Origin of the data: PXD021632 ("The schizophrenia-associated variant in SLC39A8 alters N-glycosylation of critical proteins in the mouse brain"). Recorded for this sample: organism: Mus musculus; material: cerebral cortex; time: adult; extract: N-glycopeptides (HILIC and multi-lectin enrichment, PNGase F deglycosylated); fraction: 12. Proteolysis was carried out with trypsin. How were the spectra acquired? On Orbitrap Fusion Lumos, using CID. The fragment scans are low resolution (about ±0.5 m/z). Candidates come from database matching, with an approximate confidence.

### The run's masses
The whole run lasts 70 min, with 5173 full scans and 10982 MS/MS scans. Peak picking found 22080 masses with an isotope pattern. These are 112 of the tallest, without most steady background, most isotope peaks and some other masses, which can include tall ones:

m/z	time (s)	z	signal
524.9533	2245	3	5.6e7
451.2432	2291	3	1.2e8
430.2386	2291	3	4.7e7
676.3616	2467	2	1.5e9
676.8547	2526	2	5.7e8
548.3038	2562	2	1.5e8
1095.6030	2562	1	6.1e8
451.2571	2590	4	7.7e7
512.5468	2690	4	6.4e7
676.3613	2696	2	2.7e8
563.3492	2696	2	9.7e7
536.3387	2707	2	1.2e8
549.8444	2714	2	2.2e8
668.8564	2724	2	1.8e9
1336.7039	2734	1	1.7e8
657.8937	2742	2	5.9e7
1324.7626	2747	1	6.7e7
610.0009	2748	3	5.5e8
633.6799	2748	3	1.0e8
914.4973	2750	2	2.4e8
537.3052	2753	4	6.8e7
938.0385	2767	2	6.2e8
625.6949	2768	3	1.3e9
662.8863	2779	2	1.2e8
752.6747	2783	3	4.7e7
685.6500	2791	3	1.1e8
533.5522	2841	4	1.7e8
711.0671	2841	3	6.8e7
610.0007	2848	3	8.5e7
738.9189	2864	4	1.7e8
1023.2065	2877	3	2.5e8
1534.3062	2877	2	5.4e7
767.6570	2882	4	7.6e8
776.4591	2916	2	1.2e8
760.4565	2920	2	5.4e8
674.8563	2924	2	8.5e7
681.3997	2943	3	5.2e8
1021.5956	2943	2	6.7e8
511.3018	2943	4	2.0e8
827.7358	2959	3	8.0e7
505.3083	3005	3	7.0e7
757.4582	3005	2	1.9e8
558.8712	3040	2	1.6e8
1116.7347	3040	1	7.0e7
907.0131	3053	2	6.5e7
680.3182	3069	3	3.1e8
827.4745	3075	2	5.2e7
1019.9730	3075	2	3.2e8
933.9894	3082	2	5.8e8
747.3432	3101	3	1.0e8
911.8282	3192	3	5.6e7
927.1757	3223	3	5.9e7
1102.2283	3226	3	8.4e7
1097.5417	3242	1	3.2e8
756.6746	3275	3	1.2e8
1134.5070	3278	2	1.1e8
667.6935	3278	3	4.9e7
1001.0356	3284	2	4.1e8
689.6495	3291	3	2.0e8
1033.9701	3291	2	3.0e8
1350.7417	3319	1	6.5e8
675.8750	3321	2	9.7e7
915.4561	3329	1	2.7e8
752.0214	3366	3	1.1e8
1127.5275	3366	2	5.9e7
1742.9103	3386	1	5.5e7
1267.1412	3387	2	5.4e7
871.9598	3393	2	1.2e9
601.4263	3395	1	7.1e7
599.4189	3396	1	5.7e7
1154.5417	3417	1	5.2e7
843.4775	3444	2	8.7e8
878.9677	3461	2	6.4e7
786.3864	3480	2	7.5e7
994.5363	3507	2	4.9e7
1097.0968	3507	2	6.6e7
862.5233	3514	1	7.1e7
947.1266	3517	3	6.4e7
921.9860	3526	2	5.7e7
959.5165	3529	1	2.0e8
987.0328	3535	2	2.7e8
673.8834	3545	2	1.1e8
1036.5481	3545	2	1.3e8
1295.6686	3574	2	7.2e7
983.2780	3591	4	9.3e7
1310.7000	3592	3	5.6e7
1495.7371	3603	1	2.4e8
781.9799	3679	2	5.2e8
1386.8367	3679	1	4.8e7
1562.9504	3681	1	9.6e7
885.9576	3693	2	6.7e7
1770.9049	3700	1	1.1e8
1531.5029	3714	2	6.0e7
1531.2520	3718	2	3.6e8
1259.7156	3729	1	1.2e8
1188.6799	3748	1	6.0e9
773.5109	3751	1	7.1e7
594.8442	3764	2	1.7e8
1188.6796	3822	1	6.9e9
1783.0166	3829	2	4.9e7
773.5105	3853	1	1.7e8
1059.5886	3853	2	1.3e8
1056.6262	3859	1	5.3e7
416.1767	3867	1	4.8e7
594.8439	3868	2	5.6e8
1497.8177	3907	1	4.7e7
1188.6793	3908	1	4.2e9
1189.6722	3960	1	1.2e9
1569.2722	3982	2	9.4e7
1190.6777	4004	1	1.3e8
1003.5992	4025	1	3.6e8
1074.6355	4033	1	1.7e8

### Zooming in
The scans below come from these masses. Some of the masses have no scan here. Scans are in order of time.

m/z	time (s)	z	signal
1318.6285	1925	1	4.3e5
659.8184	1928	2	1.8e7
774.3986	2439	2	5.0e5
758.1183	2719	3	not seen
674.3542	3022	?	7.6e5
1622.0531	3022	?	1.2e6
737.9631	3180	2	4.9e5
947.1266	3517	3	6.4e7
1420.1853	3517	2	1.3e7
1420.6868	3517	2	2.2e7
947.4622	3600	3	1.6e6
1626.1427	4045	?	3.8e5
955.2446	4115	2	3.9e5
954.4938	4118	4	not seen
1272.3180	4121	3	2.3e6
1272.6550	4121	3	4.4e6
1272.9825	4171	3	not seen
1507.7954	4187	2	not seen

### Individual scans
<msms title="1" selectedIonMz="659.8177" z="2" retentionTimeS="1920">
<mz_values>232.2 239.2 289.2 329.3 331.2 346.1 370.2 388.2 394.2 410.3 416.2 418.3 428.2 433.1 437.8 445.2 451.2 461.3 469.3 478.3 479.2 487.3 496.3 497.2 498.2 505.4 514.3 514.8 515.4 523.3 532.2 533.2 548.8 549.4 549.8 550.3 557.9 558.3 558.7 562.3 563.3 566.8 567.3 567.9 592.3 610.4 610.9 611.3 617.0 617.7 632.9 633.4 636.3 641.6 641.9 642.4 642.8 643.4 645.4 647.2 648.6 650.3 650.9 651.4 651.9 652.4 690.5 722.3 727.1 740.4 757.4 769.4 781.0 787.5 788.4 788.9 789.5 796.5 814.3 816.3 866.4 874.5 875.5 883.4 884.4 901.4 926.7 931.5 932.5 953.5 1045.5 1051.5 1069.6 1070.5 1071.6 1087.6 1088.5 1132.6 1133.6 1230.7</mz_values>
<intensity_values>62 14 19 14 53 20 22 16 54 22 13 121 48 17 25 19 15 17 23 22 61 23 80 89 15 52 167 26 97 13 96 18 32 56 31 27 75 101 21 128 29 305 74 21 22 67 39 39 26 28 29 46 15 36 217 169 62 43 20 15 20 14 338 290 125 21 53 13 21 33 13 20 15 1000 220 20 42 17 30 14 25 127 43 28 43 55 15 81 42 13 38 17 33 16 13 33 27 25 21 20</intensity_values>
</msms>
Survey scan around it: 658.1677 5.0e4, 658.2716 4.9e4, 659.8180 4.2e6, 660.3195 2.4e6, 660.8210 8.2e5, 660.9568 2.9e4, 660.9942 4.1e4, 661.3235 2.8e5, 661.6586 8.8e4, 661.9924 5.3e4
Candidates:
1) VSSNGSPQGSSVGR (confidence 99%)
Ion assignments:
232.2 y2
331.2 y3
418.3 y4
505.4 y5
562.3 y6
690.5 y7
787.5 y8
874.5 y9
437.8 y9(2+)
931.5 y10
1045.5 y11
1132.6 y12
566.8 y12(2+)
610.4 y13(2+)
532.2 b6
757.4 b8
901.4 b10
1087.6 b12
487.3 y5-H2O
370.2 b4-H2O
428.2 b5-NH3
514.3 b6-H2O
740.4 b8-NH3
883.4 b10-H2O
884.4 b10-NH3
1069.6 b12-H2O
650.9 precursor-H2O(2+)
533.2 b6 isotope
563.3 y6 isotope
788.4 y8 isotope
875.5 y9 isotope
932.5 y10 isotope
1088.5 b12 isotope
1133.6 y12 isotope

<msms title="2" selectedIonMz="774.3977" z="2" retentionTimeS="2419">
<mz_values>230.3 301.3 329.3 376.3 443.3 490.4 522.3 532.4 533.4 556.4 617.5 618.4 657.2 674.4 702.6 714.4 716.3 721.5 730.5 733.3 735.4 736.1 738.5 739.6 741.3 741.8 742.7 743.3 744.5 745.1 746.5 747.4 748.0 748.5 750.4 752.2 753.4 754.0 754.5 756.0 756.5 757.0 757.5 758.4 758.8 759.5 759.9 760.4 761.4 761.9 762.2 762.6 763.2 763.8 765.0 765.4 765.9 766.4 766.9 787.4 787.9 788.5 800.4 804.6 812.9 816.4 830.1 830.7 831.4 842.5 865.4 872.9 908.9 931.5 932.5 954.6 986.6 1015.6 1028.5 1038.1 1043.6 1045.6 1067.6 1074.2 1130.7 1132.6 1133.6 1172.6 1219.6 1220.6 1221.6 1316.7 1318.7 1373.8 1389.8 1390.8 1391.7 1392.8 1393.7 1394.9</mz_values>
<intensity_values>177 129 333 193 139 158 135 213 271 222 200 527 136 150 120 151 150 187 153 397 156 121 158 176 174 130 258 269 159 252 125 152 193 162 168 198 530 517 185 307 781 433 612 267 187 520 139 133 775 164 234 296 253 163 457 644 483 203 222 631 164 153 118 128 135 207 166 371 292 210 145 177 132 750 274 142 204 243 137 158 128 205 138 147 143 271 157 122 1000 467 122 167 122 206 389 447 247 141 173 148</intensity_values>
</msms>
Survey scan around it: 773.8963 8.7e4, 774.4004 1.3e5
Relative to scan 1, the neutral mass is about 229.16 Da heavier. Recurring here: that scan's y8, y10, y11 and y12. Moved by the same mass: scan 1's b6 to 761.4, b8 to 986.6, b10 to 1130.7, b12 to 1316.7.
Candidates:
1) (tmt)-VSSNGSPQGSSVGR (confidence 99%)
Ion assignments:
787.4 y8
931.5 y10
1045.6 y11
1132.6 y12
1219.6 y13
329.3 b1
617.5 b4
674.4 b5
761.4 b6
986.6 b8
1043.6 b9
1130.7 b10
1316.7 b12
1373.8 b13
1028.5 y11-NH3
743.3 b6-H2O
301.3 a1
765.4 precursor-H2O(2+)
932.5 y10 isotope
1133.6 y12 isotope
1220.6 y13 isotope

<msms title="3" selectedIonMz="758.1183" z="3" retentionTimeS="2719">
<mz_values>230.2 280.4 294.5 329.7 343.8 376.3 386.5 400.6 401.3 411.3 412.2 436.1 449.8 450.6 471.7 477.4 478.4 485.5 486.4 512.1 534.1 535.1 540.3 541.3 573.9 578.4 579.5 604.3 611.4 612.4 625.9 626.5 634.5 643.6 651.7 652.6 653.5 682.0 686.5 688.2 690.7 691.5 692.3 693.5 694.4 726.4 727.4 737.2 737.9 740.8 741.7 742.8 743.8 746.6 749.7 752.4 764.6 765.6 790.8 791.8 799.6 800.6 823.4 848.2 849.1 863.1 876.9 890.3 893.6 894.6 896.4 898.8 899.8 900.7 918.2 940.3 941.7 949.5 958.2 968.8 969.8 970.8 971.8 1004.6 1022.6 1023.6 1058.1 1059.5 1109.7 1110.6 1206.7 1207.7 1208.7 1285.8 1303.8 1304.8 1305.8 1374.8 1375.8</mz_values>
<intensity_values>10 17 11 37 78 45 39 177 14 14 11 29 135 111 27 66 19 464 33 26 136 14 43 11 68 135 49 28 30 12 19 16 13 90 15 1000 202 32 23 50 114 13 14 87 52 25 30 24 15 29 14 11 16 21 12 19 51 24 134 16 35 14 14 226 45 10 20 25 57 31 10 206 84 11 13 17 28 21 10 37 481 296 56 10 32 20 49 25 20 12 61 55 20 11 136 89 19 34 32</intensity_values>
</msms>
Candidates:
1) (tmt)-K(tmt)VLVAPPSEEAN(deam)TTK(tmt) (confidence 98%)
Ion assignments:
376.3 y1
477.4 y2
578.4 y3
693.5 y4
764.6 y5
893.6 y6
1022.6 y7
1109.7 y8
1206.7 y9
1303.8 y10
652.6 y10(2+)
1374.8 y11
686.5 b2
343.8 b2(2+)
799.6 b3
400.6 b3(2+)
449.8 b4(2+)
969.8 b5
485.5 b5(2+)
534.1 b6(2+)
690.7 b9(2+)
790.8 b11(2+)
848.2 b12(2+)
643.6 y10-H2O(2+)
898.8 b13(2+) or b4
478.4 y2 isotope
579.5 y3 isotope
765.6 y5 isotope
800.6 b3 isotope
894.6 y6 isotope
970.8 b5 isotope
1023.6 y7 isotope
1110.6 y8 isotope
1207.7 y9 isotope
1304.8 y10 isotope
1375.8 y11 isotope

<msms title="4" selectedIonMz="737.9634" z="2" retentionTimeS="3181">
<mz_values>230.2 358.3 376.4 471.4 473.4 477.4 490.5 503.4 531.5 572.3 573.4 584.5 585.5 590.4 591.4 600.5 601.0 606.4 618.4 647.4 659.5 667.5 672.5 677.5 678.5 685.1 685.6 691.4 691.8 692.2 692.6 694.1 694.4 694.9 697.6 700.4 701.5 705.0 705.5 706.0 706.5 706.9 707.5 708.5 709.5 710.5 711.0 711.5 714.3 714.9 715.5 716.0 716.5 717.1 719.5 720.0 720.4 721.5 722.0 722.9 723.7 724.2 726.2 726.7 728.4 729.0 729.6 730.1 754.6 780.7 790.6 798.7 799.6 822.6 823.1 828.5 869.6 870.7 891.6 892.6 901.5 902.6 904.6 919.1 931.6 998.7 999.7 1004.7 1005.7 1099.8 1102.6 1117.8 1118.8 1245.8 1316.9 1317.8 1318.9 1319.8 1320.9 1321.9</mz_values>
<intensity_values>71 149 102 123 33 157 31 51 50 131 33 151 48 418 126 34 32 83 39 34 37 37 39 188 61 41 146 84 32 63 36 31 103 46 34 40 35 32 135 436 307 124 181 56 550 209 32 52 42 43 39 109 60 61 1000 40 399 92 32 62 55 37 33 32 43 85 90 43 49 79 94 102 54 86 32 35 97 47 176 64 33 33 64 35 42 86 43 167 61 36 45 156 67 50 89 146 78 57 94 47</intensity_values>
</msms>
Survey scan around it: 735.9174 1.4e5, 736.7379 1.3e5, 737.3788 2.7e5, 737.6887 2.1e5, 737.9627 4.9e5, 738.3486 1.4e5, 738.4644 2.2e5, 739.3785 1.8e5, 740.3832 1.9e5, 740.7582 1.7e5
Candidates:
1) (tmt)-QILTLAETK(tmt) (confidence 99%)
Ion assignments:
376.4 y1
477.4 y2
606.4 y3
677.5 y4
790.6 y5
891.6 y6
1004.7 y7
1117.8 y8
358.3 b1
471.4 b2
584.5 b3
685.6 b4
798.7 b5
869.6 b6
998.7 b7
659.5 y4-H2O
667.5 b4-H2O
780.7 b5-H2O
729.0 precursor-H2O(2+)
585.5 b3 isotope
678.5 y4 isotope
799.6 b5 isotope
870.7 b6 isotope
892.6 y6 isotope
999.7 b7 isotope
1005.7 y7 isotope
1118.8 y8 isotope

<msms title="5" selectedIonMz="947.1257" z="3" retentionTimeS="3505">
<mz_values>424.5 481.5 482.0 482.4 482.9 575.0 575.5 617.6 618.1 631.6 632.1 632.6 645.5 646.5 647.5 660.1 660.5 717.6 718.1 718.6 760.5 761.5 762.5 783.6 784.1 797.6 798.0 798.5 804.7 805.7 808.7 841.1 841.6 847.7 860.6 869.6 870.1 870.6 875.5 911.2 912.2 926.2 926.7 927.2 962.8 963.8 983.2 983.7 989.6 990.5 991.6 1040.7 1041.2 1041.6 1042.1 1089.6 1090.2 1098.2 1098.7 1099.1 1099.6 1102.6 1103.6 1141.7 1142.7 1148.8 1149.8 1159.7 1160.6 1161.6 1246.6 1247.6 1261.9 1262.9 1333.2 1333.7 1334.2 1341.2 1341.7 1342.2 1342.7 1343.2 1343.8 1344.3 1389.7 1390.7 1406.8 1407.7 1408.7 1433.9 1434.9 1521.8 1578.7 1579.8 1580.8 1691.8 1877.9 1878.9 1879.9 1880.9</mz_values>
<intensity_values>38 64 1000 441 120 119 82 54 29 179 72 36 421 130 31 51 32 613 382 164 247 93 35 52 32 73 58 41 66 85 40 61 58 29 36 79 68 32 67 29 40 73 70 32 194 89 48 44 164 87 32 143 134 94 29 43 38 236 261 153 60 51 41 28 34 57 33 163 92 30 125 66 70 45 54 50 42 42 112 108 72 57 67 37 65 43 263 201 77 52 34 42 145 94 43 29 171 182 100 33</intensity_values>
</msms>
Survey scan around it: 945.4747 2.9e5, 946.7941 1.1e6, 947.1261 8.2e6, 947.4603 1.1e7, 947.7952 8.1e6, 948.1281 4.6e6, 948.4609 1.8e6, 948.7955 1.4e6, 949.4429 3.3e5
Candidates:
1) (tmt)-FK(tmt)LDWLGN(deam)C(cam)SGLNDDSYGYR (confidence 99%)
Ion assignments:
645.5 y5
760.5 y6
875.5 y7
989.6 y8
1102.6 y9
1159.7 y10
1246.6 y11
1406.8 y12
1521.8 y13
1578.7 y14
1691.8 y15
1877.9 y16
847.7 b3
424.5 b3(2+)
962.8 b4
482.0 b4(2+)
1148.8 b5
575.0 b5(2+)
1261.9 b6
631.6 b6(2+)
660.1 b7(2+)
1433.9 b8
797.6 b9(2+)
841.1 b10(2+)
869.6 b11(2+)
926.2 b12(2+)
983.2 b13(2+)
1040.7 b14(2+)
1098.2 b15(2+)
1333.2 b19(2+)
1142.7 y10-NH3
1389.7 y12-NH3
717.6 b8(2+) or b2-NH3
646.5 y5 isotope
963.8 b4 isotope
990.5 y8 isotope
1103.6 y9 isotope
1149.8 b5 isotope
1160.6 y10 isotope
1247.6 y11 isotope
1262.9 b6 isotope
1390.7 y12-NH3 isotope
1407.7 y12 isotope
1434.9 b8 isotope
1579.8 y14 isotope
1878.9 y16 isotope

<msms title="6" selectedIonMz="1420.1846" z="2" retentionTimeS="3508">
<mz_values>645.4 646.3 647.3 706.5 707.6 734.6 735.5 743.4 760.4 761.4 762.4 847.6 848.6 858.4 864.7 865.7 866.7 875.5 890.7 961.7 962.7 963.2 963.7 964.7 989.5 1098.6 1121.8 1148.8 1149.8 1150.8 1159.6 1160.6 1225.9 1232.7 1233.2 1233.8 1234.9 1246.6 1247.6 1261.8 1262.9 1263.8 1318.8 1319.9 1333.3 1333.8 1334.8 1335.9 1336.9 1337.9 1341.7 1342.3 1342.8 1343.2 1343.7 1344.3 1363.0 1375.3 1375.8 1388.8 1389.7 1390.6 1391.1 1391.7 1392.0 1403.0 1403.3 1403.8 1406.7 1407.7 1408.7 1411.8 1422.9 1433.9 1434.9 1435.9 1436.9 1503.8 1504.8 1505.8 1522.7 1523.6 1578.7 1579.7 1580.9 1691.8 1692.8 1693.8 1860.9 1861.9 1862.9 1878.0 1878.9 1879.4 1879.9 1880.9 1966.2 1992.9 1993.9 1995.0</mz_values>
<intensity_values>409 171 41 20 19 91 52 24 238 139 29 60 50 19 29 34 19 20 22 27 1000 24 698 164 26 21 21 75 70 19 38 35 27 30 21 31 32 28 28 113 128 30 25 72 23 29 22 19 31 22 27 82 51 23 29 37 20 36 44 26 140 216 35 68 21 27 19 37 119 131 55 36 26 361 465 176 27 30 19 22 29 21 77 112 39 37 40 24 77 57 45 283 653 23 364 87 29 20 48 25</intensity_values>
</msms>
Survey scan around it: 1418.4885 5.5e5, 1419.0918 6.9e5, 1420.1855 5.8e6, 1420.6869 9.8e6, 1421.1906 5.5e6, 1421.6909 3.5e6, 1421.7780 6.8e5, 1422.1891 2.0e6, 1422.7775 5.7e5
Same neutral mass as scan 5, at another charge and at about the same time. The peaks in common include scan 5's y7, y8, y10, y11, y12, y14, y15 and y16.
Candidates:
1) (tmt)-FK(tmt)LDWLGN(deam)C(cam)SGLNDDSYGYR (confidence 98%)
Ion assignments:
645.4 y5
760.4 y6
875.5 y7
989.5 y8
1159.6 y10
1246.6 y11
1406.7 y12
1578.7 y14
1691.8 y15
1878.0 y16
1992.9 y17
734.6 b2
847.6 b3
962.7 b4
1148.8 b5
1261.8 b6
1318.8 b7
1433.9 b8
743.4 y6-NH3
858.4 y7-NH3
1389.7 y12-NH3
1860.9 y16-NH3
706.5 a2
1233.8 a6
646.3 y5 isotope
735.5 b2 isotope
761.4 y6 isotope
1160.6 y10 isotope
1407.7 y12 isotope
1692.8 y15 isotope
1861.9 y16-NH3 isotope

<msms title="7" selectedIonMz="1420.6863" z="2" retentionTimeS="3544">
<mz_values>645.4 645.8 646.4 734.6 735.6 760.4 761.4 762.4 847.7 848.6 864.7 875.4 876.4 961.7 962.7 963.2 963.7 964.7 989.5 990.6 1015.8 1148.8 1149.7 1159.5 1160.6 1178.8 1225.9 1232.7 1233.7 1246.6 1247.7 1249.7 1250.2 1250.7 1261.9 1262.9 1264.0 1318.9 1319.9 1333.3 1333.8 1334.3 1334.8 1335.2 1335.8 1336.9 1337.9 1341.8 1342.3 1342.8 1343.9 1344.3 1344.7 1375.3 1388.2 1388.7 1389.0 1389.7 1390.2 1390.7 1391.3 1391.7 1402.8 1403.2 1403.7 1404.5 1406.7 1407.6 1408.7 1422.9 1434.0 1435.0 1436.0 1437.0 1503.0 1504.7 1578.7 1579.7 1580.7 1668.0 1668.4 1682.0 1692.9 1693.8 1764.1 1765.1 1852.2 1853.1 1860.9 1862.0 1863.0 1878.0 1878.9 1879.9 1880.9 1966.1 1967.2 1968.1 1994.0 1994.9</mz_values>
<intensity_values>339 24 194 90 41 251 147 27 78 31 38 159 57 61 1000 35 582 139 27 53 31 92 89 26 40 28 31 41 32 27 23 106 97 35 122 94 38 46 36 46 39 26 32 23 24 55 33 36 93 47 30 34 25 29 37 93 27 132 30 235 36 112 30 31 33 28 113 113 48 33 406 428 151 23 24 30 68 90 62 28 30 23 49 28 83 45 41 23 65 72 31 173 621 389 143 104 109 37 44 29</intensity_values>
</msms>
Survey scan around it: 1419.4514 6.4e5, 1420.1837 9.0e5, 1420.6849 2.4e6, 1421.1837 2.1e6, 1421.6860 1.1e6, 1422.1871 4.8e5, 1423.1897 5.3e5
Relative to scan 5, the neutral mass is about 1.00 Da heavier. Recurring here: that scan's b3, b4, b5, b6, b8, y5, y6 and y7.
Candidates:
1) (tmt)-FK(tmt)LDWLGN(deam)C(cam)SGLN(deam)DDSYGYR (confidence 95%)
Ion assignments:
645.4 y5
760.4 y6
875.4 y7
990.6 y8
1160.6 y10
1407.6 y12
1579.7 y14
1692.9 y15
1878.9 y16
1994.0 y17
1232.7 y19(2+)
734.6 b2
847.7 b3
962.7 b4
1148.8 b5
1261.9 b6
1318.9 b7
1434.0 b8
1966.1 b13
1389.7 y12-H2O
1390.7 y12-NH3
1504.7 y13-H2O
1860.9 y16-H2O
735.6 b2 isotope
761.4 y6 isotope
848.6 b3 isotope
876.4 y7 isotope
1262.9 b6 isotope
1319.9 b7 isotope
1408.7 y12 isotope
1435.0 b8 isotope
1580.7 y14 isotope
1693.8 y15 isotope
1862.0 y16-H2O isotope
1879.9 y16 isotope
1967.2 b13 isotope
1994.9 y17 isotope

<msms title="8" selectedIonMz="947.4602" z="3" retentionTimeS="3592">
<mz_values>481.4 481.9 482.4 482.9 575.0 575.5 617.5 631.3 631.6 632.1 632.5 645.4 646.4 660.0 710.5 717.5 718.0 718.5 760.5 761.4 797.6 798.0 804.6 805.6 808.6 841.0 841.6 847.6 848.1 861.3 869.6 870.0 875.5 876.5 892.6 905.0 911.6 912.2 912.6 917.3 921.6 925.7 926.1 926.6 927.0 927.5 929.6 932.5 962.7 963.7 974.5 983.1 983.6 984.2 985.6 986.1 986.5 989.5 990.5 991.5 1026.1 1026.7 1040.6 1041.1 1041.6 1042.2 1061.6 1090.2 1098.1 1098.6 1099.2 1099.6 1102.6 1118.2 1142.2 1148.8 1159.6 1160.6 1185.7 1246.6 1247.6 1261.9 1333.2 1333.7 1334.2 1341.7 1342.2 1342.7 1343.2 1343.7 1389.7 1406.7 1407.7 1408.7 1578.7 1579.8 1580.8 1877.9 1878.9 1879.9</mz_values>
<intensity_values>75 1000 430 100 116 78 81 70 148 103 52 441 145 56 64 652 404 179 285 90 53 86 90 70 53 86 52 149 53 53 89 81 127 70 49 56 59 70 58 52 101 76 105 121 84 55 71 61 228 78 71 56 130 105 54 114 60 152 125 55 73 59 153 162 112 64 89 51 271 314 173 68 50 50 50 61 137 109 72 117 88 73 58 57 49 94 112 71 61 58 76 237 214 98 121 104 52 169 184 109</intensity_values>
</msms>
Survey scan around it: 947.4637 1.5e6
Candidates:
1) (tmt)-FK(tmt)LDWLGN(deam)C(cam)SGLNDDSYGYR selected as M+1 (confidence 90%)
Ion assignments:
645.4 y5
760.5 y6
875.5 y7
989.5 y8
1102.6 y9
1159.6 y10
1246.6 y11
1406.7 y12
1578.7 y14
1877.9 y16
847.6 b3
962.7 b4
481.9 b4(2+)
1148.8 b5
575.0 b5(2+)
1261.9 b6
631.6 b6(2+)
660.0 b7(2+)
797.6 b9(2+)
841.0 b10(2+)
869.6 b11(2+)
926.1 b12(2+)
983.1 b13(2+)
1040.6 b14(2+)
1098.1 b15(2+)
1333.2 b19(2+)
1389.7 y12-NH3
717.5 b8(2+) or b2-NH3
646.4 y5 isotope
876.5 y7 isotope
963.7 b4 isotope
1160.6 y10 isotope
1247.6 y11 isotope
1407.7 y12 isotope
1579.8 y14 isotope
1878.9 y16 isotope

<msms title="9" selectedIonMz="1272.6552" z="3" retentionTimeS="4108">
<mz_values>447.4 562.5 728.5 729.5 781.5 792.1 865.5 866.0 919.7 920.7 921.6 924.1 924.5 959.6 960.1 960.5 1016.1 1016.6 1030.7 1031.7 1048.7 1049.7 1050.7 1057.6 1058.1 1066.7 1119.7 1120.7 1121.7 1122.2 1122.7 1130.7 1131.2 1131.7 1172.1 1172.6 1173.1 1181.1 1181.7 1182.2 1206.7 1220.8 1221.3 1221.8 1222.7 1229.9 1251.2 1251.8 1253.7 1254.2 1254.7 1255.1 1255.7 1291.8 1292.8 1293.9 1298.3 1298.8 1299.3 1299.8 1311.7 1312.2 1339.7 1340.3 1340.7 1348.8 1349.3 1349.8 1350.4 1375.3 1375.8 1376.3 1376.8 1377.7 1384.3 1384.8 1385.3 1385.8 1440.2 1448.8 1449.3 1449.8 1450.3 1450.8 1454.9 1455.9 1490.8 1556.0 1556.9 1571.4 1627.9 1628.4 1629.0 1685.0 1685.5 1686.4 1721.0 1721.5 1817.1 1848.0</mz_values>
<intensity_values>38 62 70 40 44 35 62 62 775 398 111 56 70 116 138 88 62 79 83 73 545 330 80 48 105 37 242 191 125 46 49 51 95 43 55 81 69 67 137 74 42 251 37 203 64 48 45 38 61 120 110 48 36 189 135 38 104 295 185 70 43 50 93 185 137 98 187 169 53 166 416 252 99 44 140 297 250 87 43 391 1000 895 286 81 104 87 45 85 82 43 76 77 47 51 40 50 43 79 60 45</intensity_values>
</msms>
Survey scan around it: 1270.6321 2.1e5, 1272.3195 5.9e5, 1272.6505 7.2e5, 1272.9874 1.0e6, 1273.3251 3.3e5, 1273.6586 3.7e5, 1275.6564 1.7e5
Candidates:
1) (tmt)-VENHYDFQDIASVVALTQTYATAEPFIDAK(tmt) selected as M+1 (confidence 50%)
2) (tmt)-VENHYDFQDIASVVALTQ(deam)TYATAEPFIDAK(tmt) (confidence 30%)
A deamidated peptide is hard to tell from a heavier isotope of the unmodified one.
Ion assignments for the first candidate:
447.4 y2
562.5 y3
919.7 y6
1048.7 y7
1119.7 y8
1220.8 y9
1291.8 y10
1454.9 y11
1556.0 y12
1490.8 b10
781.5 b11(2+)
924.1 b14(2+)
1016.1 b16(2+)
1066.7 b17(2+)
1130.7 b18(2+)
1181.1 b19(2+)
1298.3 b21(2+)
1348.8 b22(2+)
1384.3 b23(2+)
1448.8 b24(2+)
1685.0 b28(2+)
1030.7 y7-H2O
1057.6 b17-H2O(2+)
1253.7 b20-H2O(2+)
1339.7 b22-H2O(2+)
1375.3 b23-H2O(2+)
959.6 b15(2+) or a6
920.7 y6 isotope
1049.7 y7 isotope
1120.7 y8 isotope
1292.8 y10 isotope
1455.9 y11 isotope
1556.9 y12 isotope

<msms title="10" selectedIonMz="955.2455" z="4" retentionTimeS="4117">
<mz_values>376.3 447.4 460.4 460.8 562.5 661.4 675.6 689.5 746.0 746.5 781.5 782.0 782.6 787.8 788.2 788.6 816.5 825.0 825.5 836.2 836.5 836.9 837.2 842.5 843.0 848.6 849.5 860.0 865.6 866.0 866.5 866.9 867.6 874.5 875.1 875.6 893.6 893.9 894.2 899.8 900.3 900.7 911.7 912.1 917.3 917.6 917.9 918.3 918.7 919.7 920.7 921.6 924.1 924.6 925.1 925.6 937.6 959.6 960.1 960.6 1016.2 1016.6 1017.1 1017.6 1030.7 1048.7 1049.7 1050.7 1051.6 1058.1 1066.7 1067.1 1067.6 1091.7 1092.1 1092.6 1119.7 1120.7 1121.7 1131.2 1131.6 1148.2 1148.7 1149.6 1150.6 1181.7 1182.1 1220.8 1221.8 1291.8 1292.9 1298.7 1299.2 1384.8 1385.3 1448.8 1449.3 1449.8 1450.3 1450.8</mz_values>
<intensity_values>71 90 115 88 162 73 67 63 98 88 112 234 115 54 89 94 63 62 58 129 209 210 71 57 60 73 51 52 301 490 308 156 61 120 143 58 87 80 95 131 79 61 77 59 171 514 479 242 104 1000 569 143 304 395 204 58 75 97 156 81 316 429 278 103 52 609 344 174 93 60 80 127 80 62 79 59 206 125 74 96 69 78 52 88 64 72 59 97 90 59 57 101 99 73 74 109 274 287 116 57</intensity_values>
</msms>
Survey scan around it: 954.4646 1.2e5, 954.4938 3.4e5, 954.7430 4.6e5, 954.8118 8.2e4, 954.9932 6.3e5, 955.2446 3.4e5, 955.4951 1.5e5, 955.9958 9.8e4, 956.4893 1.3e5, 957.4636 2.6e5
Candidates:
1) (tmt)-VEN(deam)HYDFQDIASVVALTQTYATAEPFIDAK(tmt) selected as M+2 (confidence 70%)
2) (tmt)-VENHYDFQ(deam)DIASVVALTQTYATAEPFIDAK(tmt) selected as M+2 (confidence 15%)
Ion assignments for the first candidate:
376.3 y1
447.4 y2
562.5 y3
675.6 y4
919.7 y6
460.4 y6(2+)
1048.7 y7
1119.7 y8
1220.8 y9
1291.8 y10
842.5 y13(2+)
746.5 b10(2+)
782.0 b11(2+)
825.5 b12(2+)
875.1 b13(2+)
924.6 b14(2+)
960.1 b15(2+)
1016.6 b16(2+)
1067.1 b17(2+)
1131.2 b18(2+)
1181.7 b19(2+)
1298.7 b21(2+)
1384.8 b23(2+)
1449.3 b24(2+)
1030.7 y7-H2O
920.7 y6 isotope
1049.7 y7 isotope
1120.7 y8 isotope
1221.8 y9 isotope
1292.9 y10 isotope

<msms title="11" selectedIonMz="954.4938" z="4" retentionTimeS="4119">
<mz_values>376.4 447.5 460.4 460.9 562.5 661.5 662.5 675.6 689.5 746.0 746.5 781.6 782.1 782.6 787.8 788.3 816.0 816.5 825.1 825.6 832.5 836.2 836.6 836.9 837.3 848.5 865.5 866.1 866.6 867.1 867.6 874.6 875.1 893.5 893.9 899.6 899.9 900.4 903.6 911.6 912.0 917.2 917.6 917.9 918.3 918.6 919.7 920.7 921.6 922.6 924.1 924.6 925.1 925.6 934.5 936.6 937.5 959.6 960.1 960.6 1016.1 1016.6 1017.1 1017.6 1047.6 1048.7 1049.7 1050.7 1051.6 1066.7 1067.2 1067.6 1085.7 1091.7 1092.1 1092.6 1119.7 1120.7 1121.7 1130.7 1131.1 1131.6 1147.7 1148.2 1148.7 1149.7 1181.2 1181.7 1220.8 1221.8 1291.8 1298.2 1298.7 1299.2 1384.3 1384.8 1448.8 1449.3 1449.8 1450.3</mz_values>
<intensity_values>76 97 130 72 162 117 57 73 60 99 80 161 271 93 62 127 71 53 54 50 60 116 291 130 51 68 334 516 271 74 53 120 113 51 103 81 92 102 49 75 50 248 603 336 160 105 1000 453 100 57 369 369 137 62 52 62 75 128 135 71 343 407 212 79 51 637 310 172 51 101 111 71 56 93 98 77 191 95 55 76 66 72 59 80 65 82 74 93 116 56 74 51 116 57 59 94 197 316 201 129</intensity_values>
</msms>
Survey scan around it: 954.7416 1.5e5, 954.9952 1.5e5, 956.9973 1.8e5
Candidates:
1) (tmt)-VENHYDFQDIASVVALTQTYATAEPFIDAK(tmt) (confidence 99%)
Ion assignments:
376.4 y1
447.5 y2
562.5 y3
675.6 y4
919.7 y6
460.4 y6(2+)
1048.7 y7
1119.7 y8
1220.8 y9
1291.8 y10
689.5 b9(2+)
746.0 b10(2+)
781.6 b11(2+)
825.1 b12(2+)
874.6 b13(2+)
924.1 b14(2+)
1016.1 b16(2+)
1066.7 b17(2+)
1130.7 b18(2+)
1181.2 b19(2+)
1298.2 b21(2+)
1384.3 b23(2+)
1448.8 b24(2+)
959.6 b15(2+) or a6
920.7 y6 isotope
1049.7 y7 isotope
1120.7 y8 isotope
1221.8 y9 isotope

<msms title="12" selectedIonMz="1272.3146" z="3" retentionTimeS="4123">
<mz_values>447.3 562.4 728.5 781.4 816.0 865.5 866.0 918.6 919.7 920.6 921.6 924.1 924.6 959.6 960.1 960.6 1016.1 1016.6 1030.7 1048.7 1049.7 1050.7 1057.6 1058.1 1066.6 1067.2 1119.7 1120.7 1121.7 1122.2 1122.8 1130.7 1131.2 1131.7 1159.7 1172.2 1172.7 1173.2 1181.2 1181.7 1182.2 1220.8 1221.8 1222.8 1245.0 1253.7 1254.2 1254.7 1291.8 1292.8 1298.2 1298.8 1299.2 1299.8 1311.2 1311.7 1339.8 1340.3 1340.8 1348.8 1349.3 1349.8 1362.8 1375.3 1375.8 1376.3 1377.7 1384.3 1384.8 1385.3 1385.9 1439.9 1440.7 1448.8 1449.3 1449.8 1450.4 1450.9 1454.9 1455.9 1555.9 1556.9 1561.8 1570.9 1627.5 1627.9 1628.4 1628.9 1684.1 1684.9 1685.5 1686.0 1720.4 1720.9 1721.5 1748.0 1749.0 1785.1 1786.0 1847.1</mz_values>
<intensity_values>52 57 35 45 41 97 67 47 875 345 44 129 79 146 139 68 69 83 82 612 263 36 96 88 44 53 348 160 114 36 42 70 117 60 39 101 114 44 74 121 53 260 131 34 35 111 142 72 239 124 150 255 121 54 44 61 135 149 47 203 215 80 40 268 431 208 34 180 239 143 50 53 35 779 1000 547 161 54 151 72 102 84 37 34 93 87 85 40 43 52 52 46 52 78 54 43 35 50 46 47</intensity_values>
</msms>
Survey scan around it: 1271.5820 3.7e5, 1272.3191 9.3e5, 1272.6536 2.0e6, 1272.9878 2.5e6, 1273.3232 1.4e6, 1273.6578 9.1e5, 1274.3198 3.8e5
Same neutral mass as scan 11, in a different charge state and at about the same time. The peaks in common include that scan's b24(2+), y2, y3, y6, y7, y8, y9 and y10.
Candidates:
1) (tmt)-VENHYDFQDIASVVALTQTYATAEPFIDAK(tmt) (confidence 99%)
Ion assignments:
447.3 y2
562.4 y3
919.7 y6
1048.7 y7
1119.7 y8
1220.8 y9
1291.8 y10
1454.9 y11
1555.9 y12
1684.1 y13
1785.1 y14
1377.7 b9
1561.8 b11
781.4 b11(2+)
1748.0 b13
1847.1 b14
924.1 b14(2+)
1016.1 b16(2+)
1066.6 b17(2+)
1130.7 b18(2+)
1181.2 b19(2+)
1298.2 b21(2+)
1348.8 b22(2+)
1384.3 b23(2+)
1448.8 b24(2+)
1570.9 b26(2+)
1627.5 b27(2+)
1684.9 b28(2+)
1720.4 b29(2+)
1030.7 y7-H2O
1057.6 b17-H2O(2+)
1172.2 b19-H2O(2+)
1253.7 b20-H2O(2+)
1339.8 b22-H2O(2+)
1375.3 b23-H2O(2+)
1439.9 b24-H2O(2+)
959.6 b15(2+) or a6
920.6 y6 isotope
1049.7 y7 isotope
1120.7 y8 isotope
1221.8 y9 isotope
1292.8 y10 isotope
1455.9 y11 isotope
1556.9 y12 isotope
1749.0 b13 isotope
1786.0 y14 isotope

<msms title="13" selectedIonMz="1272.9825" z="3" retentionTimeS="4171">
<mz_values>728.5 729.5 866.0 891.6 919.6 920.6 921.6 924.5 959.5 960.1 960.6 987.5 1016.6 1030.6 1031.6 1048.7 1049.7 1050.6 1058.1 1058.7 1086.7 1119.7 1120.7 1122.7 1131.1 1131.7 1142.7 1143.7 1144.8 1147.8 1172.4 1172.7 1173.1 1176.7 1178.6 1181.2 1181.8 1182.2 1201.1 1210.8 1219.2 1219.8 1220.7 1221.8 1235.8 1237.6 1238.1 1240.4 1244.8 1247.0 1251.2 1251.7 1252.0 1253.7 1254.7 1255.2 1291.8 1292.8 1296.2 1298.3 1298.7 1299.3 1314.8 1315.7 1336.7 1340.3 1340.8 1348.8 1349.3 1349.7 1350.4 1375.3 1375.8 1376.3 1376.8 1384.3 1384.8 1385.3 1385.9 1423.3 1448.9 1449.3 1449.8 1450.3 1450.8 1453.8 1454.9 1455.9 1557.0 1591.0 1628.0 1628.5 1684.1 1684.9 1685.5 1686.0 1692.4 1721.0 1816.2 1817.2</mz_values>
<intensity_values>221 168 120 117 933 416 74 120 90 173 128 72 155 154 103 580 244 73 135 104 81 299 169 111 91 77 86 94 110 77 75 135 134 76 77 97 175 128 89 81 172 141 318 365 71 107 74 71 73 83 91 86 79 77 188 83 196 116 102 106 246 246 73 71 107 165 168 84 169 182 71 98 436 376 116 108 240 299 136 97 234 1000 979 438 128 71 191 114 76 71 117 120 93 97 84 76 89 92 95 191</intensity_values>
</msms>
Candidates:
1) (tmt)-VENHYDFQ(deam)DIASVVALTQTYATAEPFIDAK(tmt) selected as M+1 (confidence 85%)
Ion assignments:
919.6 y6
1048.7 y7
1119.7 y8
1220.7 y9
1291.8 y10
1454.9 y11
1684.1 y13
1219.8 y21(2+)
987.5 b6
924.5 b14(2+)
960.1 b15(2+)
1016.6 b16(2+)
1131.1 b18(2+)
1181.8 b19(2+)
1298.7 b21(2+)
1349.3 b22(2+)
1384.8 b23(2+)
1449.3 b24(2+)
1628.0 b27(2+)
1685.5 b28(2+)
1721.0 b29(2+)
1030.6 y7-H2O
1172.7 b19-H2O(2+)
1375.8 b23-H2O(2+)
959.5 a6
920.6 y6 isotope
1049.7 y7 isotope
1120.7 y8 isotope
1292.8 y10 isotope
1455.9 y11 isotope
1684.9 y13 isotope

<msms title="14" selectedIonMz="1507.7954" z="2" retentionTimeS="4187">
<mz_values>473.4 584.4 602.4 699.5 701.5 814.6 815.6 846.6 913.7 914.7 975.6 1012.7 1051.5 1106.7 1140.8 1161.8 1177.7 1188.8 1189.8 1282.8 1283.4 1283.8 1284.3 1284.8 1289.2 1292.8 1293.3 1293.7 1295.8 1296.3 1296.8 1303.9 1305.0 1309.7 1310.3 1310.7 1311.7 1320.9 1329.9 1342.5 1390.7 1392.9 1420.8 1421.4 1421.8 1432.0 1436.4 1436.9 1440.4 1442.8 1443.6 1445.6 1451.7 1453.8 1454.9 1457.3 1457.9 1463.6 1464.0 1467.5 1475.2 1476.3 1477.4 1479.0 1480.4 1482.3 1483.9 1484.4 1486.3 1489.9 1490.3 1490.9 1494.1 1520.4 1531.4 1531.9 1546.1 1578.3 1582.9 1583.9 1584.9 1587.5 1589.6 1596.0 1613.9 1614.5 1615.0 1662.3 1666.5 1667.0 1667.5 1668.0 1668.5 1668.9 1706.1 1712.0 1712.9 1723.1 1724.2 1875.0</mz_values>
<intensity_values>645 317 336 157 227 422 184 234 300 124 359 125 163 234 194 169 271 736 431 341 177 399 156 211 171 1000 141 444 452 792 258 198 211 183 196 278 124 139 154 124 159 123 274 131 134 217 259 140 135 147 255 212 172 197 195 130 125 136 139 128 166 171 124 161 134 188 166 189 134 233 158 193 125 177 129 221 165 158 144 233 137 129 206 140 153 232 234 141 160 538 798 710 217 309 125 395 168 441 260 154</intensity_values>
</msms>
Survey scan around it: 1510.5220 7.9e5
Candidates:
1) (tmt)-LDQLFEMADQYQYQVVLVEPK(tmt) (confidence 99%)
Ion assignments:
473.4 y2
602.4 y3
701.5 y4
814.6 y5
913.7 y6
1012.7 y7
1140.8 y8
1303.9 y9
1432.0 y10
1723.1 y12
699.5 b4
846.6 b5
975.6 b6
1106.7 b7
1177.7 b8
1292.8 b9
1420.8 b10
1583.9 b11
1712.0 b12
1875.0 b13
584.4 y3-H2O
815.6 y5 isotope
914.7 y6 isotope
1584.9 b11 isotope
1712.9 b12 isotope
1724.2 y12 isotope

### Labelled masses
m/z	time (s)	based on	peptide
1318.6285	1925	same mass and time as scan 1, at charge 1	VSSNGSPQGSSVGR
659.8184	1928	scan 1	VSSNGSPQGSSVGR
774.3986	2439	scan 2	(tmt)-VSSNGSPQGSSVGR
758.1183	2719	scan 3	(tmt)-K(tmt)VLVAPPSEEAN(deam)TTK(tmt)
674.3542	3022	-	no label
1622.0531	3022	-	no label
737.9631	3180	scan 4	(tmt)-QILTLAETK(tmt)
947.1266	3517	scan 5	(tmt)-FK(tmt)LDWLGN(deam)C(cam)SGLNDDSYGYR
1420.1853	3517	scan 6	(tmt)-FK(tmt)LDWLGN(deam)C(cam)SGLNDDSYGYR
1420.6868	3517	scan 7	(tmt)-FK(tmt)LDWLGN(deam)C(cam)SGLN(deam)DDSYGYR
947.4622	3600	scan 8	(tmt)-FK(tmt)LDWLGN(deam)C(cam)SGLNDDSYGYR selected as M+1
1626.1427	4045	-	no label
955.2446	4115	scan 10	(tmt)-VEN(deam)HYDFQDIASVVALTQTYATAEPFIDAK(tmt) selected as M+2 (uncertain)
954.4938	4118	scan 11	(tmt)-VENHYDFQDIASVVALTQTYATAEPFIDAK(tmt)
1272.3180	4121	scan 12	(tmt)-VENHYDFQDIASVVALTQTYATAEPFIDAK(tmt)
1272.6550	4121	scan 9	(tmt)-VENHYDFQDIASVVALTQTYATAEPFIDAK(tmt) selected as M+1 (only a guess)
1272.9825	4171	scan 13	(tmt)-VENHYDFQ(deam)DIASVVALTQTYATAEPFIDAK(tmt) selected as M+1
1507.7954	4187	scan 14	(tmt)-LDQLFEMADQYQYQVVLVEPK(tmt)